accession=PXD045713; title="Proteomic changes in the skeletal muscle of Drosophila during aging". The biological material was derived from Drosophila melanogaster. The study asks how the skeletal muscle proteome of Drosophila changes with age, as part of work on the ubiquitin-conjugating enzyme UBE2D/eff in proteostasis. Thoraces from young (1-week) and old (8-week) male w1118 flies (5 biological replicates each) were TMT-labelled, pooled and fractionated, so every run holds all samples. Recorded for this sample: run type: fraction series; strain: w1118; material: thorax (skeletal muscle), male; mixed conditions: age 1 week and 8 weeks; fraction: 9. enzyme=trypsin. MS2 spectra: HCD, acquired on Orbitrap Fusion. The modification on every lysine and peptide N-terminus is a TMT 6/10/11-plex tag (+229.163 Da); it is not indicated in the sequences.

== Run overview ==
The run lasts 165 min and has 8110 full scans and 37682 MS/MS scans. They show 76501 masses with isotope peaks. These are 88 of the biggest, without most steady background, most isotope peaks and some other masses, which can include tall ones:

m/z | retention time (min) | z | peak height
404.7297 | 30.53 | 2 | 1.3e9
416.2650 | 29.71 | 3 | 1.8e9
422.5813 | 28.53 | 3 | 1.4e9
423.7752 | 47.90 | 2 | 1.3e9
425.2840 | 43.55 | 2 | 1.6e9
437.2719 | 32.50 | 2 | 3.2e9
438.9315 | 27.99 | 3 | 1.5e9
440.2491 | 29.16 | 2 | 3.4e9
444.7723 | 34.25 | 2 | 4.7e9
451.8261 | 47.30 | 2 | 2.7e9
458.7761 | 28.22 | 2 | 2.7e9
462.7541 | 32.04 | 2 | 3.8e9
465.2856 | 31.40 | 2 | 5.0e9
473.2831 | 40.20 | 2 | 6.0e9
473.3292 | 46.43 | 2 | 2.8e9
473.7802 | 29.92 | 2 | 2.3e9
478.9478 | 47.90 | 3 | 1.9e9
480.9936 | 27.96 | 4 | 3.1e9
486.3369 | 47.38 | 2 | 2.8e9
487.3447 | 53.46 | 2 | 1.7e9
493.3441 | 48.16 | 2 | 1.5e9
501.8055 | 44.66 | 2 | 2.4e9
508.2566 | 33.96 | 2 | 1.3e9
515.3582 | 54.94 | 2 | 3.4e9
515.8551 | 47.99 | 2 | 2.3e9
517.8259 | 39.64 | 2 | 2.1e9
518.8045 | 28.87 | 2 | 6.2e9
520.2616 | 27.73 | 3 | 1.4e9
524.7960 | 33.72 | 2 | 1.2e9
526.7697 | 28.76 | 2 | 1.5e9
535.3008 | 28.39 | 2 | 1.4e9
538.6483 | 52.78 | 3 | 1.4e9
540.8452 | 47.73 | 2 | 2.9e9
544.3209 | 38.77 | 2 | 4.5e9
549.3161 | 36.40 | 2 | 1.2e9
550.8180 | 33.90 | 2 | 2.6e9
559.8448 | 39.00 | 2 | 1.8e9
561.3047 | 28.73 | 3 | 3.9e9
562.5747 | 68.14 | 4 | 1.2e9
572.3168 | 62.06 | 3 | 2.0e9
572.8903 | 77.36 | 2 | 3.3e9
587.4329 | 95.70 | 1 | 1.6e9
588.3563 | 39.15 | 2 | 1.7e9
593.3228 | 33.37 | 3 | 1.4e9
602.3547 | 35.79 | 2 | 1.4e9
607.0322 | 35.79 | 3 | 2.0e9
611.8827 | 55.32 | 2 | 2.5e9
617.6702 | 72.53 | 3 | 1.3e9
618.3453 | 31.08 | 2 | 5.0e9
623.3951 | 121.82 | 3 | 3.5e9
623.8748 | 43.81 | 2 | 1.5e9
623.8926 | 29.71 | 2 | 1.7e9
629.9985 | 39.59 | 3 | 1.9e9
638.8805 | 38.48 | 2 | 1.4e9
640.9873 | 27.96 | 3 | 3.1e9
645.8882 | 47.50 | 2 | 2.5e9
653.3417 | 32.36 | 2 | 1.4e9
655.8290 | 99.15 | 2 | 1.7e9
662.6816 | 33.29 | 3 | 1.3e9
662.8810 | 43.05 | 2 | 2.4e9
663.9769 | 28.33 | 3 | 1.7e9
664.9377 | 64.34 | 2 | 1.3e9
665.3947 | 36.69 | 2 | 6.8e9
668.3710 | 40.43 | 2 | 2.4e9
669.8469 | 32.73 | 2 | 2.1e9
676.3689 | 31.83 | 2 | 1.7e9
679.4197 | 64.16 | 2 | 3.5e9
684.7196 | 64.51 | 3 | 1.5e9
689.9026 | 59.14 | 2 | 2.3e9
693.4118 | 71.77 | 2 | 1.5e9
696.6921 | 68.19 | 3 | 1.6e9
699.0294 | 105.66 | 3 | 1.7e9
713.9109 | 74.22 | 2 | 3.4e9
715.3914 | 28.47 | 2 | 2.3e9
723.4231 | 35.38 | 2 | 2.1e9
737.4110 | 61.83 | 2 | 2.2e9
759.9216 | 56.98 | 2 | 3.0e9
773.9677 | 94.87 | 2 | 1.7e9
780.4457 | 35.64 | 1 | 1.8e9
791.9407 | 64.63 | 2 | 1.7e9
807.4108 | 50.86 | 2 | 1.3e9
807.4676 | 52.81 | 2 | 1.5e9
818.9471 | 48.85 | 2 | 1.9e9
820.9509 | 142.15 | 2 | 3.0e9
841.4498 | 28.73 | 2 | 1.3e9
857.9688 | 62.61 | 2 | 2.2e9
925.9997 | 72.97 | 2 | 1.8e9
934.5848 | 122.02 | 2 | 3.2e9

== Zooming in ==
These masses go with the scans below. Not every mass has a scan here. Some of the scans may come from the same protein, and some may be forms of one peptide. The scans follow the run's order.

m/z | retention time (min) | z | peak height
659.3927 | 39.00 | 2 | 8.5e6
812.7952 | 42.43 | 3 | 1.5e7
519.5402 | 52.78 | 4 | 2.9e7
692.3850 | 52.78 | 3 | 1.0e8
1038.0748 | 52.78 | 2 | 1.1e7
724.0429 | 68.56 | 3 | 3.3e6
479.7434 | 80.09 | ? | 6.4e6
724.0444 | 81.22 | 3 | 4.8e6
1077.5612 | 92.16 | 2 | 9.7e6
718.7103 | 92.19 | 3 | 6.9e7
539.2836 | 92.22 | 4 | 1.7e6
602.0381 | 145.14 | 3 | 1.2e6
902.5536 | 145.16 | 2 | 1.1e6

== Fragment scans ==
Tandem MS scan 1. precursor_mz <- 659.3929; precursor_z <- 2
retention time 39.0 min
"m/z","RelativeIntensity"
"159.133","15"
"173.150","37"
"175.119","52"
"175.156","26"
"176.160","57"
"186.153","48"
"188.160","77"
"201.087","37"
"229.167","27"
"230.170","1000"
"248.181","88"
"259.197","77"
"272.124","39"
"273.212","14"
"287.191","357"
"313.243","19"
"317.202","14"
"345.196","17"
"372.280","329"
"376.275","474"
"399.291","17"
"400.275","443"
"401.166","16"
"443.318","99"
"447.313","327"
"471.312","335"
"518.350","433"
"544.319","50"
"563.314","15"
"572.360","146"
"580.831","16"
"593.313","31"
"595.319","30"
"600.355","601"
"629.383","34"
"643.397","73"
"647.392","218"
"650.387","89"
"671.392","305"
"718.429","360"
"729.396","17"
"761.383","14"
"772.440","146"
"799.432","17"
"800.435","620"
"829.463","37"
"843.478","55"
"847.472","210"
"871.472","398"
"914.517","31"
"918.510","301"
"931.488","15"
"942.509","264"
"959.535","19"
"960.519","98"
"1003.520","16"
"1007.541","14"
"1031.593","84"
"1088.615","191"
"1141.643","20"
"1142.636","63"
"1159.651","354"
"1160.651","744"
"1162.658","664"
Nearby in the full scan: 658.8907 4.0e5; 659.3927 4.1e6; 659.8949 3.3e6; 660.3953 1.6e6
Fragment annotation:
230.170 → whole tag
800.435 → b6
600.355 → b4
376.275 → y1
400.275 → b2
518.350 → y3
871.472 → b7
718.429 → y5
287.191 → b1
471.312 → b3
372.280 → a2
447.313 → y2
671.392 → b5
918.510 → y7
942.509 → b8
647.392 → y4
847.472 → y6
572.360 → a4
772.440 → a6
443.318 → a3
650.387 → parent-18(2+)
1031.593 → y8
259.197 → a1
643.397 → a5
843.478 → a7
272.124 → int AEA
201.087 → int AE
829.463 → y6-18
629.383 → y4-18
914.517 → a8
401.166 → int AEAE
Top candidate: GLAEAEAAK, 99%
From: Muscle-specific protein 300 kDa (Msp300, M9MRD1)

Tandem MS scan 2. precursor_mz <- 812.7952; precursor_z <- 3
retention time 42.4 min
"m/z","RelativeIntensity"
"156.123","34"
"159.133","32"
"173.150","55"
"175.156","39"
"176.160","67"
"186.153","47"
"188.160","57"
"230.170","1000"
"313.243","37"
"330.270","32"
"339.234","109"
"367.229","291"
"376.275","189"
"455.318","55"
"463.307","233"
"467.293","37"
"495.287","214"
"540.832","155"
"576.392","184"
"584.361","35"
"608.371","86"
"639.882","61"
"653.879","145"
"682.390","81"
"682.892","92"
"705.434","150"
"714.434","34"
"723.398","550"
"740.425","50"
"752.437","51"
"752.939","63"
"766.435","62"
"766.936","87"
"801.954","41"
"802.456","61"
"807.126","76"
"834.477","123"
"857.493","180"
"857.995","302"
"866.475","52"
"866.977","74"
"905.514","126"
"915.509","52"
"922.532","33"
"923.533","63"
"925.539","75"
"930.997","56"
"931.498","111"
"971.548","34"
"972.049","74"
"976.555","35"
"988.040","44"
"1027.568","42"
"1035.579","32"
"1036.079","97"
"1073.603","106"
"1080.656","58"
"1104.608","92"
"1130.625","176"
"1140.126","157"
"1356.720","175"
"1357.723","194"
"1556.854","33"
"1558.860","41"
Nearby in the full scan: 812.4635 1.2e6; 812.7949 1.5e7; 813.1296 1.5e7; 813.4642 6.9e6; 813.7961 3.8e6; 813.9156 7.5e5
Fragment annotation:
230.170 → whole tag
723.398 → b4
857.995 → y12(2+) 13C
367.229 → b1
463.307 → y2
495.287 → b2
1357.723 → y11 13C
376.275 → y1
576.392 → y3
857.493 → y12(2+)
1130.625 → y9
1356.720 → y11
540.832 → b5(2+)
705.434 → y4
653.879 → b7(2+)
905.514 → y6
834.477 → y5
931.498 → b13(2+) 13C
339.234 → a1
1073.603 → y8
682.892 → b8(2+) 13C
766.936 → b10(2+) 13C
608.371 → b3
682.390 → b8(2+)
807.126 → parent-17(3+)
972.049 → y14(2+) 13C
866.977 → b12(2+) 13C
766.435 → b10(2+)
802.456 → b11(2+) 13C
1080.656 → b5
930.997 → b13(2+)
455.318 → int KP
866.475 → b12(2+)
801.954 → b11(2+)
467.293 → a2
584.361 → int KPE
976.555 → y7
714.434 → int QLDK
971.548 → y14(2+)
1035.579 → y15(2+)
Top candidate: HQLDKPEGPAAEELSK, 99%
From: Muscle-specific protein 300 kDa (Msp300, M9MRD1)

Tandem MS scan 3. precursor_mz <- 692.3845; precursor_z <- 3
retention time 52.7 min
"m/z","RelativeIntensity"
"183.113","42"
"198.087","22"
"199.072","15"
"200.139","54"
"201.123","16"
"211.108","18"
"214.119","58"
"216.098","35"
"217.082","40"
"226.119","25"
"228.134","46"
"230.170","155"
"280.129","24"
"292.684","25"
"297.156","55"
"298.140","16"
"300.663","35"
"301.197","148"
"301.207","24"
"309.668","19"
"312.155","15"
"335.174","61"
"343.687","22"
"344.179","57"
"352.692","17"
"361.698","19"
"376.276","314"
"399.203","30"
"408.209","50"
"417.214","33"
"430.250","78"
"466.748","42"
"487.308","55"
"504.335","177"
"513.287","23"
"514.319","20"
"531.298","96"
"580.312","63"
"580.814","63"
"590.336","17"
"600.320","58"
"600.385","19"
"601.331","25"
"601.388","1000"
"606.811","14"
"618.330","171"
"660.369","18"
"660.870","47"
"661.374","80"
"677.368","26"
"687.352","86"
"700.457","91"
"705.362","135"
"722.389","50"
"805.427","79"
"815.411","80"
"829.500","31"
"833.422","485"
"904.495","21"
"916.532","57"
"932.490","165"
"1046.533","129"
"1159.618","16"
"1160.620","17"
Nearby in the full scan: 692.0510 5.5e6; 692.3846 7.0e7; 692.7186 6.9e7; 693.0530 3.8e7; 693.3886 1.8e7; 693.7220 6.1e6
Fragment annotation:
601.388 → y3
833.422 → b6
376.276 → y1
504.335 → y2
618.330 → b4
932.490 → b7
230.170 → whole tag
301.197 → y3(2+)
705.362 → b5
1046.533 → b8
531.298 → b3
700.457 → y4
687.352 → b5-18
815.411 → b6-18
805.427 → a6
430.250 → b2
600.320 → b4-18
214.119 → int VN
916.532 → y6
487.308 → y2-17
200.139 → int QV-28
228.134 → int QV
183.113 → int LS-18
217.082 → int SE
216.098 → int SQ
829.500 → y5
677.368 → a5
292.684 → y3-17(2+)
226.119 → int PQ
301.207 → b1
513.287 → b3-18
198.087 → int SQ-18
904.495 → a7
1160.620 → b9 13C
590.336 → a4
1159.618 → b9
201.123 → int LS
199.072 → int SE-18
Top candidate: AETSSQVNLSEVPQK, 99%
From: Muscle-specific protein 300 kDa (Msp300, M9MRD1)

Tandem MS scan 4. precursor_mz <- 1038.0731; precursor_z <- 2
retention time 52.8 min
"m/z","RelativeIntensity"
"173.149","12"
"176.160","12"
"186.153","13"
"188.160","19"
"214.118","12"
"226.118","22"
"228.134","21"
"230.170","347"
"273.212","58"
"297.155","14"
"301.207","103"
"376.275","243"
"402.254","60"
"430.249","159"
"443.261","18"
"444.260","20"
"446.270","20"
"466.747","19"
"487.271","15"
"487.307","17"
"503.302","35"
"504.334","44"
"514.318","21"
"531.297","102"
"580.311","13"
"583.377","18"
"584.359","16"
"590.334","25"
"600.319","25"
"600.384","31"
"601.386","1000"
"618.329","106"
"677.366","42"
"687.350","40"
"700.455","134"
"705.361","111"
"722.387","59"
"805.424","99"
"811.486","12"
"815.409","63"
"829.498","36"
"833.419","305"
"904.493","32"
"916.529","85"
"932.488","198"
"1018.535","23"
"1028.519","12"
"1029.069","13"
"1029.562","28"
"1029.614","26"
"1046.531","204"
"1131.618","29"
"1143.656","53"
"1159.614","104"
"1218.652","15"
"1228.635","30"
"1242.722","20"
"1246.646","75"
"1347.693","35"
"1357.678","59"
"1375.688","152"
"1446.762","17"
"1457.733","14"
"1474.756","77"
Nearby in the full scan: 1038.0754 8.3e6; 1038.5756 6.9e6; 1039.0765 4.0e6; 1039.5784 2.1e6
The same neutral mass as scan 3, at another charge and at about the same time. Shared peaks include that scan's b8, b9, y1, y2, y3, y4, y5 and y6.
Fragment annotation:
601.386 → y3
230.170 → whole tag
833.419 → b6
376.275 → y1
1046.531 → b8
932.488 → b7
430.249 → b2
1375.688 → b11
700.455 → y4
705.361 → b5
618.329 → b4
1159.614 → b9
301.207 → b1
531.297 → b3
805.424 → a6
916.529 → y6
1474.756 → b12
1246.646 → b10
815.409 → b6-18
402.254 → a2
1357.678 → b11-18
273.212 → a1
1143.656 → y8
504.334 → y2
677.366 → a5
687.350 → b5-18
829.498 → y5
503.302 → a3
1347.693 → a11
904.493 → a7
1228.635 → b10-18
1131.618 → a9
1029.562 → parent-17(2+)
1029.614 → y7
600.319 → b4-18
590.334 → a4
1018.535 → a8
226.118 → int PQ
228.134 → int QV
1242.722 → y9
583.377 → y3-18
1446.762 → a12
487.307 → y2-17
584.359 → y3-17
1218.652 → a10
1457.733 → b12-17
1029.069 → parent-18(2+)
811.486 → y5-18
1028.519 → b8-18
214.118 → int VN
Top candidate: AETSSQVNLSEVPQK, 99%
From: Muscle-specific protein 300 kDa (Msp300, M9MRD1)

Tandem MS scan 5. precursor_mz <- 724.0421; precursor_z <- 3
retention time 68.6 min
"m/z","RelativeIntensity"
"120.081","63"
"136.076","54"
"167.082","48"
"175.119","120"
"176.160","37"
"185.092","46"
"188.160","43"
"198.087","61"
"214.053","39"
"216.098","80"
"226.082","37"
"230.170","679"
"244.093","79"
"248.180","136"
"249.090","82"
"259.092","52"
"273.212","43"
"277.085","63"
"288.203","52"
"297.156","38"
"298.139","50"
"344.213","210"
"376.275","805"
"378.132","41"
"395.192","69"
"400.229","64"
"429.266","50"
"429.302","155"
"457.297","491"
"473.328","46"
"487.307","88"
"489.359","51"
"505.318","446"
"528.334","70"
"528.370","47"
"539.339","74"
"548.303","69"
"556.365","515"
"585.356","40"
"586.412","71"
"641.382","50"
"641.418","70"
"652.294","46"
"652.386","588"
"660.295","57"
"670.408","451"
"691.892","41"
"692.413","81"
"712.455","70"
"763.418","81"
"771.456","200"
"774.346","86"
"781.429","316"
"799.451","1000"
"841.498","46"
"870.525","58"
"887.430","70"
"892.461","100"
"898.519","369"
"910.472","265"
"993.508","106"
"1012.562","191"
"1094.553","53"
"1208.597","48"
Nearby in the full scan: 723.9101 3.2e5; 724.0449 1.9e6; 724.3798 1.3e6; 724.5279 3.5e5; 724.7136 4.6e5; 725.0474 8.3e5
Fragment annotation:
799.451 → b5
376.275 → y1
230.170 → whole tag
652.386 → y3
556.365 → b3
457.297 → b2
670.408 → b4
505.318 → y2
898.519 → b6
781.429 → y4
910.472 → y5
344.213 → b1
771.456 → a5
1012.562 → b7
429.302 → a2
993.508 → y6-64
892.461 → y5-18
487.307 → y2-18
249.090 → int TM[Oxidation]
763.418 → y4-18
216.098 → int NT
244.093 → int NE
539.339 → b3-17
120.081 → imm F
277.085 → int M[Oxidation]E
198.087 → int NT-18
870.525 → a6
1094.553 → y7-64
259.092 → int EE
1208.597 → y8-64
528.370 → a3
378.132 → int TM[Oxidation]E
226.082 → int NE-18
Top candidate: NIVNEVNTM[Oxidation]EEFEK, 99%
From: Muscle-specific protein 300 kDa (Msp300, M9MRD1)

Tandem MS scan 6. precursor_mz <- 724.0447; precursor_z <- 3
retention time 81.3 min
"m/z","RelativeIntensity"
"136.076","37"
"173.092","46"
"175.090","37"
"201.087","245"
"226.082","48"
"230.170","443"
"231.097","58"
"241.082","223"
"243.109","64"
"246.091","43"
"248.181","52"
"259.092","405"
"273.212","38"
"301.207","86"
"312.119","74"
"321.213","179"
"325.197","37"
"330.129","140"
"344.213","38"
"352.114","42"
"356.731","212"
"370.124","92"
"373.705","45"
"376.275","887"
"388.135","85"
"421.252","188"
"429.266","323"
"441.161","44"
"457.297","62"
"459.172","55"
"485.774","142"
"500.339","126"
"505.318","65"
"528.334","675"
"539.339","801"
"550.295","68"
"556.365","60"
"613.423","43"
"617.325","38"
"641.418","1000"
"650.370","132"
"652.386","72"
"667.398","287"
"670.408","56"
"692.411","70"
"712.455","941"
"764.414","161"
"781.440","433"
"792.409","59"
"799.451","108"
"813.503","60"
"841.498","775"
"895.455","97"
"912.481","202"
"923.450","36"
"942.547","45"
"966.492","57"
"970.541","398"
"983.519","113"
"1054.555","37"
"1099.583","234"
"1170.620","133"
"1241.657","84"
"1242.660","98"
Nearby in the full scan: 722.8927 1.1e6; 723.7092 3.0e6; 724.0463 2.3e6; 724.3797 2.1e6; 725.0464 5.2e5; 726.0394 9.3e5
Fragment annotation:
641.418 → b4
712.455 → b5
376.275 → y1
539.339 → y2
841.498 → b6
528.334 → b3
230.170 → whole tag
781.440 → y4
259.092 → int EE
970.541 → b7
429.266 → b2
667.398 → y3
201.087 → int AE
1099.583 → b8
241.082 → int EE-18
764.414 → y4-17
330.129 → int AEE
1170.620 → b9
650.370 → y3-17
500.339 → a3
1242.660 → b10 13C
370.124 → int EEE-18
301.207 → b1
388.135 → int EEE
1241.657 → b10
312.119 → int AEE-18
243.109 → int NQ
813.503 → a6
231.097 → int EE-28
459.172 → int AEEE
173.092 → int AE-28
942.547 → a7
613.423 → a4
273.212 → a1
136.076 → imm Y
Top candidate: AQVLAEEEAAM[Oxidation]NQYK via the M+1 peak, 90%
From: Phosphatidylinositol-binding clathrin assembly protein LAP (lap, Q9VI75)
Likely interfering peptide: NIVNEVNTM[Oxidation]EEFEK/3 at m/z 724.04, with b2 457.297, y2 505.318, b3 556.365, y3 652.386, b4 670.408, b5 799.451

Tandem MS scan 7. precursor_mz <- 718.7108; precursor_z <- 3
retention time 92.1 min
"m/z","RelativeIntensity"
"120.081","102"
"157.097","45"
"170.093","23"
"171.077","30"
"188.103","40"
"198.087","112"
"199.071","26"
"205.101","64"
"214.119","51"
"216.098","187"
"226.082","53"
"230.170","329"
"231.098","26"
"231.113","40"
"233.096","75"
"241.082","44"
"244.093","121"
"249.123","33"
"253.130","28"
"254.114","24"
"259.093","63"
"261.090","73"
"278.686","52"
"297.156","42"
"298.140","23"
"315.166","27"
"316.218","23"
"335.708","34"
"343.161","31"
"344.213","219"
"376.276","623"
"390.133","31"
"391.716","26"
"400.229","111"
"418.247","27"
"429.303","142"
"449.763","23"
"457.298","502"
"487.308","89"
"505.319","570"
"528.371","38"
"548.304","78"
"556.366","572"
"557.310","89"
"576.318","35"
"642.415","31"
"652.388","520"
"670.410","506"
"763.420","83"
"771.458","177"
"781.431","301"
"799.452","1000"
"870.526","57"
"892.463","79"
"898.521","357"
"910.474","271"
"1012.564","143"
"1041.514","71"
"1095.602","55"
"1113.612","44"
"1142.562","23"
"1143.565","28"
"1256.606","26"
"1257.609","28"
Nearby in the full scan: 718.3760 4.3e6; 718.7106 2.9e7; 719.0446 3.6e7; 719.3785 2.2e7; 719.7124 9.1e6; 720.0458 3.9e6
Compared with scan 5, the neutral mass is about 15.99 Da lighter. Shared peaks include scan 5's b5, b6, b7, y1, y2, y3, y4 and y5.
Fragment annotation:
799.452 → b5
376.276 → y1
556.366 → b3
505.319 → y2
652.388 → y3
670.410 → b4
457.298 → b2
898.521 → b6
230.170 → whole tag
781.431 → y4
910.474 → y5
344.213 → b1
216.098 → int NT
771.458 → a5
1012.564 → b7
429.303 → a2
244.093 → int NE
198.087 → int NT-18
120.081 → imm F
487.308 → y2-18
763.420 → y4-18
892.463 → y5-18
233.096 → int TM
261.090 → int ME
1041.514 → y6
205.101 → int TM-28
259.093 → int EE
870.526 → a6
1095.602 → b8-18
226.082 → int NE-18
214.119 → int VN
1113.612 → b8
241.082 → int EE-18
297.156 → int VNT-18
188.103 → int NT-28
528.371 → a3
343.161 → int VNE
642.415 → a4
390.133 → int MEE
1257.609 → y8 13C
1143.565 → y7 13C
315.166 → int VNT
231.098 → int EE-28
1256.606 → y8
1142.562 → y7
316.218 → a1
Top candidate: NIVNEVNTMEEFEK, 99%
From: Muscle-specific protein 300 kDa (Msp300, M9MRD1)

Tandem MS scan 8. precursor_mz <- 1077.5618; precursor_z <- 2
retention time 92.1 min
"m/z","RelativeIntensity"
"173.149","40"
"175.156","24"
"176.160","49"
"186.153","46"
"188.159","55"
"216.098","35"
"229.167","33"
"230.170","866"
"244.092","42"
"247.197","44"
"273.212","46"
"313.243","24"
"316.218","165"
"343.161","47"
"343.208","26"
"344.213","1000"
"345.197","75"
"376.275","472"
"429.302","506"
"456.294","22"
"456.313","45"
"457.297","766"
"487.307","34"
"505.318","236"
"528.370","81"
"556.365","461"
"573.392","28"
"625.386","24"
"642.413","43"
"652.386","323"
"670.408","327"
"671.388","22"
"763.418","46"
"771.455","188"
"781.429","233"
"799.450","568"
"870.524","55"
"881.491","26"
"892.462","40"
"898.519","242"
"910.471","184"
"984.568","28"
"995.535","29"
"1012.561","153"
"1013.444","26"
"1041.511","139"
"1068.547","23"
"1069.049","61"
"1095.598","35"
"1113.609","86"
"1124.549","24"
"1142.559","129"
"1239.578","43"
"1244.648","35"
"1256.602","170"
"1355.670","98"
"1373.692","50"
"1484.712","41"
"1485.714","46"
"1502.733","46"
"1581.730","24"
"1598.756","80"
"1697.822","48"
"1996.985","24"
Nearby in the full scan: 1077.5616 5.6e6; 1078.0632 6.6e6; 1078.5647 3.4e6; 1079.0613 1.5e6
Same neutral mass as scan 7, at another charge and at about the same time. Recurring here: scan 7's y1, y2, y3, y4, y5, y6, y7 and y8.
Fragment annotation:
344.213 → b1
230.170 → whole tag
457.297 → b2
799.450 → b5
429.302 → a2
376.275 → y1
556.365 → b3
670.408 → b4
652.386 → y3
898.519 → b6
505.318 → y2
781.429 → y4
771.455 → a5
910.471 → y5
1256.602 → y8
316.218 → a1
1012.561 → b7
1041.511 → y6
1142.559 → y7
1355.670 → y9
1113.609 → b8
528.370 → a3
1598.756 → y11
1069.049 → parent-17(2+)
870.524 → a6
1373.692 → b10
1697.822 → y12
343.161 → int VNE
1502.733 → b11
1485.714 → b11-17
763.418 → y4-18
1239.578 → y8-17
642.413 → a4
244.092 → int NE
1484.712 → y10
892.462 → y5-18
216.098 → int NT
1095.598 → b8-18
1244.648 → b9
487.307 → y2-18
995.535 → b7-17
984.568 → a7
881.491 → b6-17
1124.549 → y7-18
1581.730 → y11-17
1068.547 → parent-18(2+)
Top candidate: NIVNEVNTMEEFEK, 99%
From: Muscle-specific protein 300 kDa (Msp300, M9MRD1)

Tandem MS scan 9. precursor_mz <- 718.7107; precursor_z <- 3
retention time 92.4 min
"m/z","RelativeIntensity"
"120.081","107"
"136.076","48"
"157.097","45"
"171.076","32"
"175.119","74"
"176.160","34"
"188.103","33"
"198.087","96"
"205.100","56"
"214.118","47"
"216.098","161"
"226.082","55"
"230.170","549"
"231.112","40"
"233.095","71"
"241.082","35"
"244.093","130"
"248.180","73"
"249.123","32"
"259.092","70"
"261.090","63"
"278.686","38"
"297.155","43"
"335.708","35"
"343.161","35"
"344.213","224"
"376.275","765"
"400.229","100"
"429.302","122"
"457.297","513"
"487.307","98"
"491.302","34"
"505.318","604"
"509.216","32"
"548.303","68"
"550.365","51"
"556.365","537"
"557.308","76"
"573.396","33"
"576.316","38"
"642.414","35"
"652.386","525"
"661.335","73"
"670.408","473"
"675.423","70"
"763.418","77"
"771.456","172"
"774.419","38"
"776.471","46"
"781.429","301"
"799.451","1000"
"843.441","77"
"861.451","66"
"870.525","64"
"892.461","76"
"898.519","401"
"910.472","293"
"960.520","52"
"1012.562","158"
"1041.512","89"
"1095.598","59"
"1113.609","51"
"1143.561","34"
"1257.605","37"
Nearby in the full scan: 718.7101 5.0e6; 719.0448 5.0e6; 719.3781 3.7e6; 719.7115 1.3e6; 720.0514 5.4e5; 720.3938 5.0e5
The same precursor as scan 7 and at about the same time. Recurring here: that scan's b7, b8, y1, y2, y3, y4, y5 and y6.
Fragment annotation:
799.451 → b5
376.275 → y1
505.318 → y2
230.170 → whole tag
556.365 → b3
652.386 → y3
457.297 → b2
670.408 → b4
898.519 → b6
781.429 → y4
910.472 → y5
344.213 → b1
771.456 → a5
216.098 → int NT
1012.562 → b7
244.093 → int NE
429.302 → a2
120.081 → imm F
487.307 → y2-18
198.087 → int NT-18
1041.512 → y6
763.418 → y4-18
892.461 → y5-18
233.095 → int TM
259.092 → int EE
870.525 → a6
261.090 → int ME
1095.598 → b8-18
205.100 → int TM-28
226.082 → int NE-18
1113.609 → b8
214.118 → int VN
343.161 → int VNE
241.082 → int EE-18
642.414 → a4
188.103 → int NT-28
Top candidate: NIVNEVNTMEEFEK, 99%
From: Muscle-specific protein 300 kDa (Msp300, M9MRD1)

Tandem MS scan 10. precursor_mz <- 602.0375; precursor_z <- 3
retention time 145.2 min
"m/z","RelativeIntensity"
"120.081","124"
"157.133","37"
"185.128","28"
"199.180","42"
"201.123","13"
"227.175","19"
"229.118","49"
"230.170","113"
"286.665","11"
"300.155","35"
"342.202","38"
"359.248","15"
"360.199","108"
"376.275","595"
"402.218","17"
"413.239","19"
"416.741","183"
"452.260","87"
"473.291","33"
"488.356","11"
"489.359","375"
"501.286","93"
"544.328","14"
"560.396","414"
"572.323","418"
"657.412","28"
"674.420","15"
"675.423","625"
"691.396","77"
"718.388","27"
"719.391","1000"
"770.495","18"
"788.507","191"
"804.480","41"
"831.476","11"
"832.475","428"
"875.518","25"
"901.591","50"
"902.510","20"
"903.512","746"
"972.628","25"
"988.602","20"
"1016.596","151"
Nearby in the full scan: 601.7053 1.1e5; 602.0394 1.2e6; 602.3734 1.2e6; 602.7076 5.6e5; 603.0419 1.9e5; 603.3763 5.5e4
Fragment annotation:
719.391 → b5
903.512 → b7
675.423 → y4
376.275 → y1
832.475 → b6
572.323 → b4
560.396 → y3
489.359 → y2
788.507 → y5
1016.596 → b8
120.081 → imm F
230.170 → whole tag
501.286 → b3
691.396 → a5
901.591 → y6
229.118 → int ID
199.180 → int LI-28
804.480 → a6
342.202 → int LID
157.133 → int LA-28
300.155 → int IDA
473.291 → a3
657.412 → y4-18
185.128 → int LA
972.628 → y7
875.518 → a7
988.602 → a8
227.175 → int LI
413.239 → int ALID
770.495 → y5-18
402.218 → b2
359.248 → y1-17
544.328 → a4
201.123 → int ID-28
Top candidate: DGVAFLALIDAIK, 99%
From: Muscle-specific protein 300 kDa (Msp300, M9MRD1)

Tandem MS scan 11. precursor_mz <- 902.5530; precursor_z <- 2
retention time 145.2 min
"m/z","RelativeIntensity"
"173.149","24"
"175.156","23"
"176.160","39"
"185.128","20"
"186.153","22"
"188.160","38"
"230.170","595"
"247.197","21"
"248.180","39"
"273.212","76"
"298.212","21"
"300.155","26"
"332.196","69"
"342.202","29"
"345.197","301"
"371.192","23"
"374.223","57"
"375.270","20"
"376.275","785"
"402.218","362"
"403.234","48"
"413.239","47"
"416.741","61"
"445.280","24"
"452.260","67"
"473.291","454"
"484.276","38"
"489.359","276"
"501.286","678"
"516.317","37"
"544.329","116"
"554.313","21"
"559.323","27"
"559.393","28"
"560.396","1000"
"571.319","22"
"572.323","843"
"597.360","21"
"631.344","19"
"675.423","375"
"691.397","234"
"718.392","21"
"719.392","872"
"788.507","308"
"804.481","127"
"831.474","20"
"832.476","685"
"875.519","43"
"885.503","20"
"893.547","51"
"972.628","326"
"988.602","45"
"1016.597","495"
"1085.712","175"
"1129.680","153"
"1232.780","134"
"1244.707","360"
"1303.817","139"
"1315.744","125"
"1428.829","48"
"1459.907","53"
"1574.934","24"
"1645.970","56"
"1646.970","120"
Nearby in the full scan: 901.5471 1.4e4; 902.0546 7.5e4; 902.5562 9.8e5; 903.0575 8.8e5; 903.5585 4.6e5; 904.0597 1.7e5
The same neutral mass as scan 10, at another charge and at about the same time. The peaks in common include that scan's b6, b8, y1, y2, y3, y4, y5 and y7.
Fragment annotation:
560.396 → y3
719.392 → b5
572.323 → b4
376.275 → y1
832.476 → b6
501.286 → b3
230.170 → whole tag
1016.597 → b8
473.291 → a3
675.423 → y4
402.218 → b2
1244.707 → b10
972.628 → y7
788.507 → y5
345.197 → b1
489.359 → y2
691.397 → a5
1085.712 → y8
1129.680 → b9
1303.817 → y10
1232.780 → y9
804.481 → a6
1315.744 → b11
544.329 → a4
332.196 → int AFL
374.223 → a2
1459.907 → y12
893.547 → parent-18(2+)
1428.829 → b12
403.234 → int AFLA
413.239 → int ALID
988.602 → a8
342.202 → int LID
300.155 → int IDA
445.280 → int FLAL
298.212 → int LAL
554.313 → b4-18
885.503 → b7-18
185.128 → int LA
Top candidate: DGVAFLALIDAIK, 99%
From: Muscle-specific protein 300 kDa (Msp300, M9MRD1)

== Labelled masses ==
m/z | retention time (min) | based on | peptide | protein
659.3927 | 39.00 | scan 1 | GLAEAEAAK | Msp300
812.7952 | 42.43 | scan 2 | HQLDKPEGPAAEELSK | Msp300
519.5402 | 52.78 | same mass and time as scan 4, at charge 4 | AETSSQVNLSEVPQK | Msp300
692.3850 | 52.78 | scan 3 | AETSSQVNLSEVPQK | Msp300
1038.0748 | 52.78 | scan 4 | AETSSQVNLSEVPQK | Msp300
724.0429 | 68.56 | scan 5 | NIVNEVNTM[Oxidation]EEFEK | Msp300
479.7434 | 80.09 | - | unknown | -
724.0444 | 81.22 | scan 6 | AQVLAEEEAAM[Oxidation]NQYK via the M+1 peak | lap
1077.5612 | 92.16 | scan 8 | NIVNEVNTMEEFEK | Msp300
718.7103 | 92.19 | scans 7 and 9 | NIVNEVNTMEEFEK | Msp300
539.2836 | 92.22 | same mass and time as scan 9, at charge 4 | NIVNEVNTMEEFEK | Msp300
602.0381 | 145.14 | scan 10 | DGVAFLALIDAIK | Msp300
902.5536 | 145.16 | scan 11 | DGVAFLALIDAIK | Msp300

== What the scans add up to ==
- Scans 1, 2, 3, 4, 5, 7, 8, 9, 10 and 11: 5 peptides of Muscle-specific protein 300 kDa (Msp300, M9MRD1). These scans cover residues 172-180, 808-820, 1735-1748, 2480-2495 and 3134-3148 of its 12345 residues.